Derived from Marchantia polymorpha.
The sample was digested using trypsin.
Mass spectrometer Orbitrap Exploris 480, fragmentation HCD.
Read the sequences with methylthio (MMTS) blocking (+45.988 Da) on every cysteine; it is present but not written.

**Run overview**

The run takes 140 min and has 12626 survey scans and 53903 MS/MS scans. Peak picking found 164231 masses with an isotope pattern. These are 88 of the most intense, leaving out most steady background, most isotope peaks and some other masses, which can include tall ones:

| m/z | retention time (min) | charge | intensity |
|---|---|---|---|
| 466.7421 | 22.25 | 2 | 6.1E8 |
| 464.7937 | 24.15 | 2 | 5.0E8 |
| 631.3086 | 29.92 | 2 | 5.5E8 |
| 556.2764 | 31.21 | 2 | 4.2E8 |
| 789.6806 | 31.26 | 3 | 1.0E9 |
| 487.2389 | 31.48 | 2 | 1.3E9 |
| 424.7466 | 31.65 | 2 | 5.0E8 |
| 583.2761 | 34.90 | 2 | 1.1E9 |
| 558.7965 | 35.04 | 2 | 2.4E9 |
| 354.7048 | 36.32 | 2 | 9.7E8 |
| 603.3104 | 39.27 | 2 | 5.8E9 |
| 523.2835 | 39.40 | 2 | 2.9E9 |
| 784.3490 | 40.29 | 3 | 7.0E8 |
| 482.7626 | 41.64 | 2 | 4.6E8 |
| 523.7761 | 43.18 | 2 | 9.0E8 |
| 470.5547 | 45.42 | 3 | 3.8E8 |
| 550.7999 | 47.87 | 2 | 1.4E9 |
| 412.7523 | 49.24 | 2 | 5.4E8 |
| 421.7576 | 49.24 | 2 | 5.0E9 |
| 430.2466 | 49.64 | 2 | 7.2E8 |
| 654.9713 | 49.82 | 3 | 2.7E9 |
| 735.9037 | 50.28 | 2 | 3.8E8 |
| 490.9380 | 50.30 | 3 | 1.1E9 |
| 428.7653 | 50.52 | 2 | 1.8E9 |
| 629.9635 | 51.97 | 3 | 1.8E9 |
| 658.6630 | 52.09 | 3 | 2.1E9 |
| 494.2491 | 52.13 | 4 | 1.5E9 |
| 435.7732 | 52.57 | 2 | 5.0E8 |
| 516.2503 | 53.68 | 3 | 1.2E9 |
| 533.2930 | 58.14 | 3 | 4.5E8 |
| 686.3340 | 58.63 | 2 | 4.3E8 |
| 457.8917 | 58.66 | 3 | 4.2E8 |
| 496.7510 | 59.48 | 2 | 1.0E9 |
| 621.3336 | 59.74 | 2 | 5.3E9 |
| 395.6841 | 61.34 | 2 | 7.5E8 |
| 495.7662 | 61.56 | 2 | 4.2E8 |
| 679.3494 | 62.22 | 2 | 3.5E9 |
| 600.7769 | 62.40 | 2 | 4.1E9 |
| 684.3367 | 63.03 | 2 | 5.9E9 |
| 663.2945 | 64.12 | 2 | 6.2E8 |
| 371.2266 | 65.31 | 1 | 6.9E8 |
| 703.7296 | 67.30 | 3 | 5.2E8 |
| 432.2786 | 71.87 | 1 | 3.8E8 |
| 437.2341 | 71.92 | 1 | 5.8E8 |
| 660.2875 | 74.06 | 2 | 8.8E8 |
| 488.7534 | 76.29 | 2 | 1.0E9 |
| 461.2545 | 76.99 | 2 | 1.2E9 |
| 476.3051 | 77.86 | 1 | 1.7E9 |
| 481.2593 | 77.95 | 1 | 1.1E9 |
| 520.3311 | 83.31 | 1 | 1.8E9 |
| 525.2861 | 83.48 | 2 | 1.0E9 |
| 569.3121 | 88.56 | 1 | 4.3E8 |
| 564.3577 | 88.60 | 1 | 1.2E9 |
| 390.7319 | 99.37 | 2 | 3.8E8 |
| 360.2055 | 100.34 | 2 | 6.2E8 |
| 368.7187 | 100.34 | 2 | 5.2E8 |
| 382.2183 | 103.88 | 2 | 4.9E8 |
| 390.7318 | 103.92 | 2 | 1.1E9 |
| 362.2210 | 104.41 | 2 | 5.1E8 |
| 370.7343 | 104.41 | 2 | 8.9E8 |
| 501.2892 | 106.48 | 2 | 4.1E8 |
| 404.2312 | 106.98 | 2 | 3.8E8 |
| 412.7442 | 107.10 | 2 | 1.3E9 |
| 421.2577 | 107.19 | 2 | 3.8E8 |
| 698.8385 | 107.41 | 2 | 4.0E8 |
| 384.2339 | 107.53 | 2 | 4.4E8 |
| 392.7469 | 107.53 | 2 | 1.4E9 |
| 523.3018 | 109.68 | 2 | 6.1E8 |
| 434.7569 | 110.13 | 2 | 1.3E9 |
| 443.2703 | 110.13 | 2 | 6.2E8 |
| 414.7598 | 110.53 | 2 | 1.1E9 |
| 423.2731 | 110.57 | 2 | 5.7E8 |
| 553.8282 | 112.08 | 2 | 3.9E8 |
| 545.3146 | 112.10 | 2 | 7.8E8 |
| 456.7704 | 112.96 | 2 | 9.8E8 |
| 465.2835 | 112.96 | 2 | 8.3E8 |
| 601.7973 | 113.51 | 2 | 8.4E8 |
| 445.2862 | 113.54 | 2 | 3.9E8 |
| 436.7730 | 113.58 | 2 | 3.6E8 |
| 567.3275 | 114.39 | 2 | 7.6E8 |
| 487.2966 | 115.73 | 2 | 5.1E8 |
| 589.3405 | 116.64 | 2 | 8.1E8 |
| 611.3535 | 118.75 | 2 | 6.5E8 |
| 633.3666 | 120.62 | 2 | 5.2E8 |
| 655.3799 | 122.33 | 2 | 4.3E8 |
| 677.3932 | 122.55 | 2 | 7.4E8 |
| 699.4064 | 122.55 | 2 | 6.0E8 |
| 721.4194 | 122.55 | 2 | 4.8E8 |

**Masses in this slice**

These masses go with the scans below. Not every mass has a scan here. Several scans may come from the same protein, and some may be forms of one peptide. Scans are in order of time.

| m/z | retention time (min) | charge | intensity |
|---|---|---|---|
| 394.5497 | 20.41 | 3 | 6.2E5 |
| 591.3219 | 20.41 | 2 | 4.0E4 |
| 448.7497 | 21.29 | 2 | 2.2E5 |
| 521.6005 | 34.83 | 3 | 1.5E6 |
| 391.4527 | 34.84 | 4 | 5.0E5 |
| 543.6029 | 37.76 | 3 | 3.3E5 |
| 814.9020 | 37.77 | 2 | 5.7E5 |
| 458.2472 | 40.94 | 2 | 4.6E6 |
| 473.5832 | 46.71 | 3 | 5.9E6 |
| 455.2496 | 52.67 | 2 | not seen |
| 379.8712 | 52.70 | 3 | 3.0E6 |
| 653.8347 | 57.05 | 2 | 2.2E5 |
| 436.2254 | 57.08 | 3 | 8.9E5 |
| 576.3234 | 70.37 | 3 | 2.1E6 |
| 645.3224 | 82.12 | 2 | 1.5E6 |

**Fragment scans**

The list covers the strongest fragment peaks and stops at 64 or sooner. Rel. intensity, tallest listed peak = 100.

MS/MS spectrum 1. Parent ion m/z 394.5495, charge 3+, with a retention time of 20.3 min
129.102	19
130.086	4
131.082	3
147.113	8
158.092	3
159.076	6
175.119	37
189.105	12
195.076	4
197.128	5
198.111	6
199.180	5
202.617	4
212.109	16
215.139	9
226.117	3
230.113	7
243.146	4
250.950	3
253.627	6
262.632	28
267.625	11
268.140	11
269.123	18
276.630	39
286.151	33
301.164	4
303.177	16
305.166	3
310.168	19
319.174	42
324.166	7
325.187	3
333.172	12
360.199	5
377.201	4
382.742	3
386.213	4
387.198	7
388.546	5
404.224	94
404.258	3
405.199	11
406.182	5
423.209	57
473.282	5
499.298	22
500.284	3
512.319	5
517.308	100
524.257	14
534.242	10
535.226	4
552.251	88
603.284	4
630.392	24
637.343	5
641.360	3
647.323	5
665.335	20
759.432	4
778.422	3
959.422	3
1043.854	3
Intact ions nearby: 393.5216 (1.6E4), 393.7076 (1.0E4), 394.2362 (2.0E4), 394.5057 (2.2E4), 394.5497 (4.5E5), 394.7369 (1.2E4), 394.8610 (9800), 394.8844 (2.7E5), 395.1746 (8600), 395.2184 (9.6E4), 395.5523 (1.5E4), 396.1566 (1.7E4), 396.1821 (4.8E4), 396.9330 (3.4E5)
Interpreted peaks:
175.119,y1
303.177,y2
404.224,y3
202.617,y3++
517.308,y4
630.392,y5
759.432,y6
286.151,b2
423.209,b3
212.109,b3++
552.251,b4
276.630,b4++
665.335,b5
333.172,b5++
778.422,b6
158.092,y1-NH3
386.213,y3-H2O
387.198,y3-NH3
499.298,y4-H2O
500.284,y4-NH3
268.140,b2-H2O
269.123,b2-NH3
405.199,b3-H2O
406.182,b3-NH3
534.242,b4-H2O
535.226,b4-NH3
267.625,b4-H2O++
647.323,b5-H2O
324.166,b5-H2O++
524.257,a4
637.343,a5
388.546,prec-H2O+++
197.128,int. LT-H2O
215.139,int. LT
230.113,int. TQ
Putative peptide: ERHEILTQR
Est. probability: 99%
Protein: Uncharacterized protein (AXG93_4751s1330, A0A176VHF4)

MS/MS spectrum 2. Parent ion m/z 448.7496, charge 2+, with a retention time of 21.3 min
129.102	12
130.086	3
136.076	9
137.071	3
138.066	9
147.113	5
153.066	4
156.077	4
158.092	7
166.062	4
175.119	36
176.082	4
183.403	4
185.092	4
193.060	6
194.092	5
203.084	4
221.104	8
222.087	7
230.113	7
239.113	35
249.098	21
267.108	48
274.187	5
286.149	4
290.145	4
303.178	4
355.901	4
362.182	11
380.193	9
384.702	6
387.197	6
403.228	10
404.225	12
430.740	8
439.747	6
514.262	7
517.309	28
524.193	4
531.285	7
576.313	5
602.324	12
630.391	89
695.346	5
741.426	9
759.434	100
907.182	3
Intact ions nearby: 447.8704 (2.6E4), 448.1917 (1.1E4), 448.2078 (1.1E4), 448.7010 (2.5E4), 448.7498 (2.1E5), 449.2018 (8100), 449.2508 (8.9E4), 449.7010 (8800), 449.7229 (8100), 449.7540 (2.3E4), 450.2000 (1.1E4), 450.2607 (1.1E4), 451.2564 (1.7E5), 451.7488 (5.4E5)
Relative to scan 1, this peptide measures about 285.14 Da lighter. Recurring here: scan 1's y1, y2, y3, y4, y5 and y6. Shifted by that mass: scan 1's b4 to 267.108 (b2 here), b5 to 380.193 (b3 here).
Interpreted peaks:
175.119,y1
303.178,y2
404.225,y3
517.309,y4
630.391,y5
759.434,y6
267.108,b2
380.193,b3
158.092,y1-NH3
286.149,y2-NH3
387.197,y3-NH3
741.426,y6-H2O
249.098,b2-H2O
362.182,b3-H2O
576.313,b5-H2O
239.113,a2
439.747,prec-H2O++
230.113,int. TQ
Putative peptide: HEILTQR
Est. probability: 99%
Protein: Uncharacterized protein (AXG93_4751s1330, A0A176VHF4)

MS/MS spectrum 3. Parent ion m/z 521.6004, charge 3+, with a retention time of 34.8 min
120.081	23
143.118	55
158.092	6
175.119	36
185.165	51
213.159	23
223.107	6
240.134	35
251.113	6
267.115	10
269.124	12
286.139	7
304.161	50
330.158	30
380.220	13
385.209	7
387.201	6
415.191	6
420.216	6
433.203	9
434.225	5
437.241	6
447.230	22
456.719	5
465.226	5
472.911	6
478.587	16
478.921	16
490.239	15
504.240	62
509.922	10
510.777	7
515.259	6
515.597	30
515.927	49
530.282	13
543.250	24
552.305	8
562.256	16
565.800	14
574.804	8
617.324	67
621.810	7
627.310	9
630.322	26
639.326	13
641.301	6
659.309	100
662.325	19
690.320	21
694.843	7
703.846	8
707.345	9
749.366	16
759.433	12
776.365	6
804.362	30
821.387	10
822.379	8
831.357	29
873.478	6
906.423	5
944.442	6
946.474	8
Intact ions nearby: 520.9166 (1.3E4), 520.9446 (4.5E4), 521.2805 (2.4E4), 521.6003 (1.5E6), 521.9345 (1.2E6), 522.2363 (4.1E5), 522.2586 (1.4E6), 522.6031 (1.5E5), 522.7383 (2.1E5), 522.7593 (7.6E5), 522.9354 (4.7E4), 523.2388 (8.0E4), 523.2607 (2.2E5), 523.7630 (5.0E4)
Interpreted peaks:
175.119,y1
304.161,y2
433.203,y3
504.240,y4
617.324,y5
759.433,y6
380.220,y6++
873.478,y7
437.241,y7++
510.777,y8++
574.804,y9++
639.326,y10++
478.587,y11+++
415.191,b3
543.250,b4
690.320,b5
804.362,b6
946.474,b7
530.282,b8++
565.800,b9++
630.322,b10++
694.843,b11++
158.092,y1-NH3
269.124,b2-NH3
465.226,b7-NH3++
621.810,b10-NH3++
387.201,a3
515.259,a4
662.325,a5
776.365,a6
515.597,prec-H2O+++
515.927,prec-NH3+++
120.081,immonium F
478.921,y11+++ isotope
Putative peptide: EREQFNK[+14.0157]LAEER
Est. probability: 90%
Protein: Uncharacterized protein (AXG93_4751s1330, A0A176VHF4)

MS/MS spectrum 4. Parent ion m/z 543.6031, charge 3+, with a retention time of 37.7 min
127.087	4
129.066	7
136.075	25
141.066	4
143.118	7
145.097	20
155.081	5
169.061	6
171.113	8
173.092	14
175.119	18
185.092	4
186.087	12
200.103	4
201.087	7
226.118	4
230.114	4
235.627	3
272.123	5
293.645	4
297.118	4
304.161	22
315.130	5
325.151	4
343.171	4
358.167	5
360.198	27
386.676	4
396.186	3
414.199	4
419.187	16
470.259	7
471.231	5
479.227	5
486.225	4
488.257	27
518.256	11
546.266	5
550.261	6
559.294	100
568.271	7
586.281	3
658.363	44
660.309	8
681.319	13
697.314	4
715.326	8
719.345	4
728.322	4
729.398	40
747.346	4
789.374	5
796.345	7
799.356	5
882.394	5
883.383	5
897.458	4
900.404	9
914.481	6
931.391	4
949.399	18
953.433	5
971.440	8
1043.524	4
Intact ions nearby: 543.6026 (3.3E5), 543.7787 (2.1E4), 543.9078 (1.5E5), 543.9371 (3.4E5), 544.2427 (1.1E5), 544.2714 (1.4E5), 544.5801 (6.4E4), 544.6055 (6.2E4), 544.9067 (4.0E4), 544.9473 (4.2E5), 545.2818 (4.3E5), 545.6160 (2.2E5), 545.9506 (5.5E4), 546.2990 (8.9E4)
Interpreted peaks:
175.119,y1
360.198,y3
488.257,y4
559.294,y5
658.363,y6
729.398,y7
914.481,y9
1043.524,y10
173.092,b2
230.114,b3
414.199,b5
586.281,b7
715.326,b8
900.404,b10
971.440,b11
343.171,y3-NH3
471.231,y4-NH3
897.458,y9-NH3
155.081,b2-H2O
396.186,b5-H2O
568.271,b7-H2O
697.314,b8-H2O
882.394,b10-H2O
883.383,b10-NH3
953.433,b11-H2O
145.097,a2
129.066,int. AG
143.118,int. AV-CO
171.113,int. AV
185.092,int. PS
186.087,int. GQ
200.103,int. QA
201.087,int. AE
226.118,int. AGP
297.118,int. EGQ-H2O
315.130,int. EGQ
Putative peptide: TAGPSTAEGQAVAQGQR
Est. probability: 99%
Protein: Uncharacterized protein (AXG93_4751s1330, A0A176VHF4)
Looks chimeric with: RPYEGGSSDYVDER, charge 3, m/z 543.91; its peaks: y2 304.161, y3 419.187, y4 518.256, b4 546.266, b6 660.309, y5 681.319, b7 747.346, y6 796.345, b9 949.399

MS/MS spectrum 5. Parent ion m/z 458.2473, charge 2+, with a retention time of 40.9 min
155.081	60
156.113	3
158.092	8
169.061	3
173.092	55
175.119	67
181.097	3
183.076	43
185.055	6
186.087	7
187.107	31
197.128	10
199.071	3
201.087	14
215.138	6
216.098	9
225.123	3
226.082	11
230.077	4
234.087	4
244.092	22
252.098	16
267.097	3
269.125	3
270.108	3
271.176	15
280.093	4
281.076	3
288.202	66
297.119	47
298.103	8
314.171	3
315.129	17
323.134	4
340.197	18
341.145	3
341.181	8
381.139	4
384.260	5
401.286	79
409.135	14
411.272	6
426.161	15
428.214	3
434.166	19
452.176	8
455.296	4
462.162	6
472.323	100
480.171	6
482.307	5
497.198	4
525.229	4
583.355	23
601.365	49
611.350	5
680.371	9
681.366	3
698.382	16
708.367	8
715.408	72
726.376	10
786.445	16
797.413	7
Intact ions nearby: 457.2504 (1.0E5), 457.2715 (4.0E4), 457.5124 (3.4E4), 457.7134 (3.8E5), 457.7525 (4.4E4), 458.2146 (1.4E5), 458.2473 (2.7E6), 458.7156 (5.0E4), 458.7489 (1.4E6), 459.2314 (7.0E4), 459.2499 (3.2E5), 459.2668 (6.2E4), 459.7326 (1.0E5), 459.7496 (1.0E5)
Interpreted peaks:
175.119,y1
288.202,y2
401.286,y3
472.323,y4
601.365,y5
715.408,y6
786.445,y7
201.087,b2
315.129,b3
158.092,y1-NH3
271.176,y2-NH3
384.260,y3-NH3
455.296,y4-NH3
583.355,y5-H2O
698.382,y6-NH3
183.076,b2-H2O
297.119,b3-H2O
298.103,b3-NH3
426.161,b4-H2O
497.198,b5-H2O
173.092,a2
186.087,int. AN
216.098,int. NE-CO
226.082,int. NE-H2O
244.092,int. NE
314.171,int. EAL
428.214,int. NEAL
Putative peptide: EANEALLR
Est. probability: 70%
Other possibilities: EANEALIR (confidence 30%)
Protein: Uncharacterized protein (AXG93_4751s1330, A0A176VHF4)

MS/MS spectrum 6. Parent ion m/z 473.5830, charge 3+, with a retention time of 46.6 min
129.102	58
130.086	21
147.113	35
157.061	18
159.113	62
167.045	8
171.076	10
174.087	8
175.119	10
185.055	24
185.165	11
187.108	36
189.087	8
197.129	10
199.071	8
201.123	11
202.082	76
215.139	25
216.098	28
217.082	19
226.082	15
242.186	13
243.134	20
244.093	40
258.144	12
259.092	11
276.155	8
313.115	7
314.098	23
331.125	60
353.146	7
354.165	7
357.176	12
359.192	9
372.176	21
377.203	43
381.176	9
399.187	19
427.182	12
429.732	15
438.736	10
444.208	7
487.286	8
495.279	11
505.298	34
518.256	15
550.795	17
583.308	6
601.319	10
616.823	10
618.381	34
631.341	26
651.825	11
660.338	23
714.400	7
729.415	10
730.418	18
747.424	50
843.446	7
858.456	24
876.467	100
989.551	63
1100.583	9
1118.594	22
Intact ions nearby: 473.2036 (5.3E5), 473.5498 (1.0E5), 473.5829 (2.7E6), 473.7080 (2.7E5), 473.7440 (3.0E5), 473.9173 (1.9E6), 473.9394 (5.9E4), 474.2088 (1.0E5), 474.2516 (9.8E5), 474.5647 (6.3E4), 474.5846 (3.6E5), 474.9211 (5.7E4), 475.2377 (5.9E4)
Interpreted peaks:
147.113,y1
276.155,y2
377.203,y3
505.298,y4
618.381,y5
747.424,y6
876.467,y7
438.736,y7++
989.551,y8
495.279,y8++
1118.594,y9
616.823,y10++
660.338,y11++
187.108,b2
129.102,y1-H2O
130.086,y1-NH3
258.144,y2-H2O
359.192,y3-H2O
487.286,y4-H2O
729.415,y6-H2O
858.456,y7-H2O
429.732,y7-H2O++
1100.583,y9-H2O
550.795,y9-H2O++
651.825,y11-NH3++
159.113,a2
174.087,int. SN-CO
202.082,int. SN
215.139,int. EL-CO
216.098,int. NE-CO
226.082,int. NE-H2O
242.186,int. LK
243.134,int. EL
244.093,int. NE
259.092,int. EE
313.115,int. SNE-H2O
331.125,int. SNE
354.165,int. ELE-H2O
357.176,int. NEL
372.176,int. ELE
444.208,int. SNEL
Putative peptide: VSNELEELKTEK
Est. probability: 99%
Protein: Uncharacterized protein (AXG93_4751s1330, A0A176VHF4)

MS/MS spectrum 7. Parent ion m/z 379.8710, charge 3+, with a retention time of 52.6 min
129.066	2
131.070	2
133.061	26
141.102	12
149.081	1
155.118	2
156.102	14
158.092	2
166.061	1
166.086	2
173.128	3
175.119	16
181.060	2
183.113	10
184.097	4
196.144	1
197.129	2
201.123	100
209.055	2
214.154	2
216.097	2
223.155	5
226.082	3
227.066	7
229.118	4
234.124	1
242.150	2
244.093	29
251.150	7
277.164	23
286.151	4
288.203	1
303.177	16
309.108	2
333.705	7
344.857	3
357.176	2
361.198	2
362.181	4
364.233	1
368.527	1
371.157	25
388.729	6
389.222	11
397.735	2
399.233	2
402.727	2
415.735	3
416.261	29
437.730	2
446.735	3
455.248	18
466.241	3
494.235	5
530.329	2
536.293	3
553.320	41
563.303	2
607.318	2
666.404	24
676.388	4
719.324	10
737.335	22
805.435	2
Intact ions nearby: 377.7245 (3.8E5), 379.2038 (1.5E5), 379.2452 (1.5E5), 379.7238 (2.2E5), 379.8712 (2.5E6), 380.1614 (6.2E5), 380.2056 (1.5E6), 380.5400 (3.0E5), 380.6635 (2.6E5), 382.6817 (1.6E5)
Interpreted peaks:
175.119,y1
303.177,y2
416.261,y3
553.320,y4
277.164,y4++
666.404,y5
333.705,y5++
397.735,y6++
455.248,y7++
229.118,b2
158.092,y1-NH3
286.151,y2-NH3
399.233,y3-NH3
536.293,y4-NH3
389.222,y6-NH3++
446.735,y7-NH3++
201.123,a2
214.154,int. QL-CO
216.097,int. DQ-CO
223.155,int. LH-CO
242.150,int. QL
244.093,int. DQ
251.150,int. LH
357.176,int. IDQ
364.233,int. LHI
494.235,int. DQLH
Putative peptide: DIDQLHIQR
Est. probability: 99%
Protein: Uncharacterized protein (AXG93_4751s1330, A0A176VHF4)

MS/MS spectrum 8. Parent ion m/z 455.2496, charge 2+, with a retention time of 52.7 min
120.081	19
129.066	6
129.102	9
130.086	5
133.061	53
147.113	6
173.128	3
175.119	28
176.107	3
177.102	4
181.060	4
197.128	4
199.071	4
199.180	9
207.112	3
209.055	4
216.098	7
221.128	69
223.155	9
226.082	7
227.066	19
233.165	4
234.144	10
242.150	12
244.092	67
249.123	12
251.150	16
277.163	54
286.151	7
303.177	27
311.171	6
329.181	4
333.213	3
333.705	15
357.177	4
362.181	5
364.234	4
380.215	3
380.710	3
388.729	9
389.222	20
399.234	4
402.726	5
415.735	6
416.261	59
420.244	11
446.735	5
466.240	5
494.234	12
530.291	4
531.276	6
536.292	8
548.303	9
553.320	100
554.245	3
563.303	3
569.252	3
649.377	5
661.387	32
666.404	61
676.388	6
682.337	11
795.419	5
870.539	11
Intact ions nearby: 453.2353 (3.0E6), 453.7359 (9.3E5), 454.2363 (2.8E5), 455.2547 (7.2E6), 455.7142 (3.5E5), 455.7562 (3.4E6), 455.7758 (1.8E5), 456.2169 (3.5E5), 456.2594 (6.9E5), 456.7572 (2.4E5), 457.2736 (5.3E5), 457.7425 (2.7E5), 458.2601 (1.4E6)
Compared with scan 7, the neutral mass is about 228.11 Da lighter. Recurring here: that scan's y1, y2, y3, y4, y4++, y5 and y5++.
Interpreted peaks:
175.119,y1
303.177,y2
416.261,y3
553.320,y4
277.163,y4++
666.404,y5
333.705,y5++
244.092,b2
357.177,b3
494.234,b4
286.151,y2-NH3
399.234,y3-NH3
536.292,y4-NH3
649.377,y5-NH3
389.222,y6-NH3++
226.082,b2-H2O
227.066,b2-NH3
216.098,a2
329.181,a3
466.240,a4
446.735,prec-NH3++
223.155,int. LH-CO
242.150,int. QL
251.150,int. LH
364.234,int. LHI
Putative peptide: DQLHIQR
Est. probability: 99%
Protein: Uncharacterized protein (AXG93_4751s1330, A0A176VHF4)

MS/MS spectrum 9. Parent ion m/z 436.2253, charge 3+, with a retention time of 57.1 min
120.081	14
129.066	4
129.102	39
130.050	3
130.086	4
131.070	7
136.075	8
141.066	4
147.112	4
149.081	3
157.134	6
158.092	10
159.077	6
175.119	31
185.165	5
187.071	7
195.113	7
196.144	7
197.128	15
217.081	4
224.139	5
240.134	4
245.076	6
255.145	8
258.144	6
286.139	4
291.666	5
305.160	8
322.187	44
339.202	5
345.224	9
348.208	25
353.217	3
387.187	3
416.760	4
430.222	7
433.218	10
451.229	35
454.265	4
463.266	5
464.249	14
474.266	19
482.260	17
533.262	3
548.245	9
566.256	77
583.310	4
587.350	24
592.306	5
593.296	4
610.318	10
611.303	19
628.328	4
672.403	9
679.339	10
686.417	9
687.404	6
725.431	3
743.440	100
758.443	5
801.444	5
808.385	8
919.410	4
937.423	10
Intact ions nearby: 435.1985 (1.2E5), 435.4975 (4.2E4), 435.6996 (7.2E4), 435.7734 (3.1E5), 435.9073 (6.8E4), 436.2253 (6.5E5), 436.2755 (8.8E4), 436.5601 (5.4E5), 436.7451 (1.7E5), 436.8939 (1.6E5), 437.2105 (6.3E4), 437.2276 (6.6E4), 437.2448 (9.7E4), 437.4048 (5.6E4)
Interpreted peaks:
175.119,y1
322.187,y2
451.229,y3
566.256,y4
679.339,y5
808.385,y6
937.423,y7
533.262,y8++
628.328,b5
158.092,y1-NH3
305.160,y2-NH3
433.218,y3-H2O
548.245,y4-H2O
919.410,y7-H2O
224.139,b2-H2O
353.217,b3-NH3
482.260,b4-NH3
610.318,b5-H2O
611.303,b5-NH3
430.222,prec-H2O+++
217.081,int. DE-CO
240.134,int. KE-H2O
245.076,int. DE
258.144,int. KE
387.187,int. KEE
120.081,immonium F
Putative peptide: QLKEEIDEFR
Est. probability: 99%
Protein: Uncharacterized protein (AXG93_4751s1330, A0A176VHF4)

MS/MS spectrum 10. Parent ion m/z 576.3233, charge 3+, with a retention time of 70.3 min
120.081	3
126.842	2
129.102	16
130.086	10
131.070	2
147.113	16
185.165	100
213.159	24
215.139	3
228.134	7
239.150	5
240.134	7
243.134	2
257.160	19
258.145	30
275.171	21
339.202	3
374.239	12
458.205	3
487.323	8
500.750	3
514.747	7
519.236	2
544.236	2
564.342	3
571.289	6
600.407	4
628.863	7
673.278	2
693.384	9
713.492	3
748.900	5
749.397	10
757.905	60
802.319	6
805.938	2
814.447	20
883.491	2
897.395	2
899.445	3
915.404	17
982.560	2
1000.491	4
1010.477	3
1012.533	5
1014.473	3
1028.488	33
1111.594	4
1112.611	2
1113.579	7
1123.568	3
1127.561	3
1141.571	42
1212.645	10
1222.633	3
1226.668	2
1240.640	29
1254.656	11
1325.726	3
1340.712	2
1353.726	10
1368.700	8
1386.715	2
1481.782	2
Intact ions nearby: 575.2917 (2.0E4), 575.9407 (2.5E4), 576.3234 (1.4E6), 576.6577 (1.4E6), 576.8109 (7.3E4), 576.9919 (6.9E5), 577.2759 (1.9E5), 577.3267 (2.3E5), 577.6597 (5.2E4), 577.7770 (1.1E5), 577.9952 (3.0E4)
Interpreted peaks:
147.113,y1
275.171,y2
374.239,y3
487.323,y4
600.407,y5
713.492,y6
564.342,y9++
628.863,y10++
693.384,y11++
757.905,y12++
814.447,y13++
213.159,b2
1014.473,b8
1127.561,b9
1240.640,b10
1353.726,b11
129.102,y1-H2O
130.086,y1-NH3
257.160,y2-H2O
258.145,y2-NH3
748.900,y12-H2O++
749.397,y12-NH3++
805.938,y13-NH3++
1222.633,b10-H2O
185.165,a2
1212.645,a10
1325.726,a11
215.139,int. IE-CO
228.134,int. VQ
243.134,int. IE
544.236,int. EEER
Putative peptide: VIEEEREELLLVQK
Est. probability: 99%
Protein: Uncharacterized protein (AXG93_4751s1330, A0A176VHF4)

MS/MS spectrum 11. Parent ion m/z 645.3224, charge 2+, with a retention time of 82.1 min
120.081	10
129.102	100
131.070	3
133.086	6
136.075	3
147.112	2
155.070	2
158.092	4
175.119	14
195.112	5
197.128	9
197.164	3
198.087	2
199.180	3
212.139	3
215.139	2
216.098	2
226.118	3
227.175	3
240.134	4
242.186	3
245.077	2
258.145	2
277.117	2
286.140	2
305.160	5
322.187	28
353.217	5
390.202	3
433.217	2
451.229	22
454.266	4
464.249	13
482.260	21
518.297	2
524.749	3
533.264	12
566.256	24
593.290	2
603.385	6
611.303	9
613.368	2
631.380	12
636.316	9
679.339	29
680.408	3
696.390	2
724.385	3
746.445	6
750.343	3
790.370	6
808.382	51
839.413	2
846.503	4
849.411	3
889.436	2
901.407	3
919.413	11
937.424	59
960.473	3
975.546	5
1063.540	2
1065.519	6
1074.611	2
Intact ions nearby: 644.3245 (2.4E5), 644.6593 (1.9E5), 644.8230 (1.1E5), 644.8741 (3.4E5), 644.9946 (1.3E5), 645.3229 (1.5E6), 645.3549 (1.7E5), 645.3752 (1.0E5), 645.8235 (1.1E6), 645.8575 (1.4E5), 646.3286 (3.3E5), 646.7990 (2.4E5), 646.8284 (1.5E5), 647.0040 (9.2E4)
Compared with scan 9, this peptide measures about 17.02 Da lighter. Recurring here: that scan's y1, y2, y3, y4, y5, y6, y7 and y8++. Moved by the same mass: scan 9's b5 to 611.303.
Interpreted peaks:
175.119,y1
322.187,y2
451.229,y3
566.256,y4
679.339,y5
808.382,y6
937.424,y7
1065.519,y8
533.264,y8++
353.217,b3
482.260,b4
611.303,b5
724.385,b6
839.413,b7
158.092,y1-NH3
305.160,y2-NH3
433.217,y3-H2O
790.370,y6-H2O
919.413,y7-H2O
524.749,y8-NH3++
464.249,b4-H2O
593.290,b5-H2O
197.128,a2
454.266,a4
696.390,a6
636.316,prec-H2O++
240.134,int. KE-H2O
242.186,int. LK
245.077,int. DE
258.145,int. KE
277.117,int. EF
120.081,immonium F
Putative peptide: [-17.0265]-QLKEEIDEFR
Est. probability: 99%
Protein: Uncharacterized protein (AXG93_4751s1330, A0A176VHF4)

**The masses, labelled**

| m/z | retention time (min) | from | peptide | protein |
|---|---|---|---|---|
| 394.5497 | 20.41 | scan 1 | ERHEILTQR | Uncharacterized protein (A0A176VHF4) |
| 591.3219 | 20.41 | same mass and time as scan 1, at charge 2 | ERHEILTQR | Uncharacterized protein (A0A176VHF4) |
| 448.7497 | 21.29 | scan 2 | HEILTQR | Uncharacterized protein (A0A176VHF4) |
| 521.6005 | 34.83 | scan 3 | EREQFNK[+14.0157]LAEER | Uncharacterized protein (A0A176VHF4) |
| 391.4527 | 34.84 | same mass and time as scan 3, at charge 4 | EREQFNK[+14.0157]LAEER | Uncharacterized protein (A0A176VHF4) |
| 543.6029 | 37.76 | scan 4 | TAGPSTAEGQAVAQGQR | Uncharacterized protein (A0A176VHF4) |
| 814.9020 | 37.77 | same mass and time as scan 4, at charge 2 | TAGPSTAEGQAVAQGQR | Uncharacterized protein (A0A176VHF4) |
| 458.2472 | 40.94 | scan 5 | EANEALLR (I or L uncertain) | Uncharacterized protein (A0A176VHF4) |
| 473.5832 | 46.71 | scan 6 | VSNELEELKTEK | Uncharacterized protein (A0A176VHF4) |
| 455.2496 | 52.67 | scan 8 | DQLHIQR | Uncharacterized protein (A0A176VHF4) |
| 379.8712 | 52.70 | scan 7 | DIDQLHIQR | Uncharacterized protein (A0A176VHF4) |
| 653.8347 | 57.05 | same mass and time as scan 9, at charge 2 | QLKEEIDEFR | Uncharacterized protein (A0A176VHF4) |
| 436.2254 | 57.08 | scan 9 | QLKEEIDEFR | Uncharacterized protein (A0A176VHF4) |
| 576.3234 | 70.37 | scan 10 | VIEEEREELLLVQK | Uncharacterized protein (A0A176VHF4) |
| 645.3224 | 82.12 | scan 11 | [-17.0265]-QLKEEIDEFR | Uncharacterized protein (A0A176VHF4) |

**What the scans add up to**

- Scans 1, 2, 3, 4, 5, 6, 7, 8, 9, 10 and 11: 10 peptides of Uncharacterized protein (AXG93_4751s1330, A0A176VHF4). These scans cover residues 639-662, 668-679, 786-797, 814-821, 836-844, 857-865 and 992-1008 of its 1469 residues.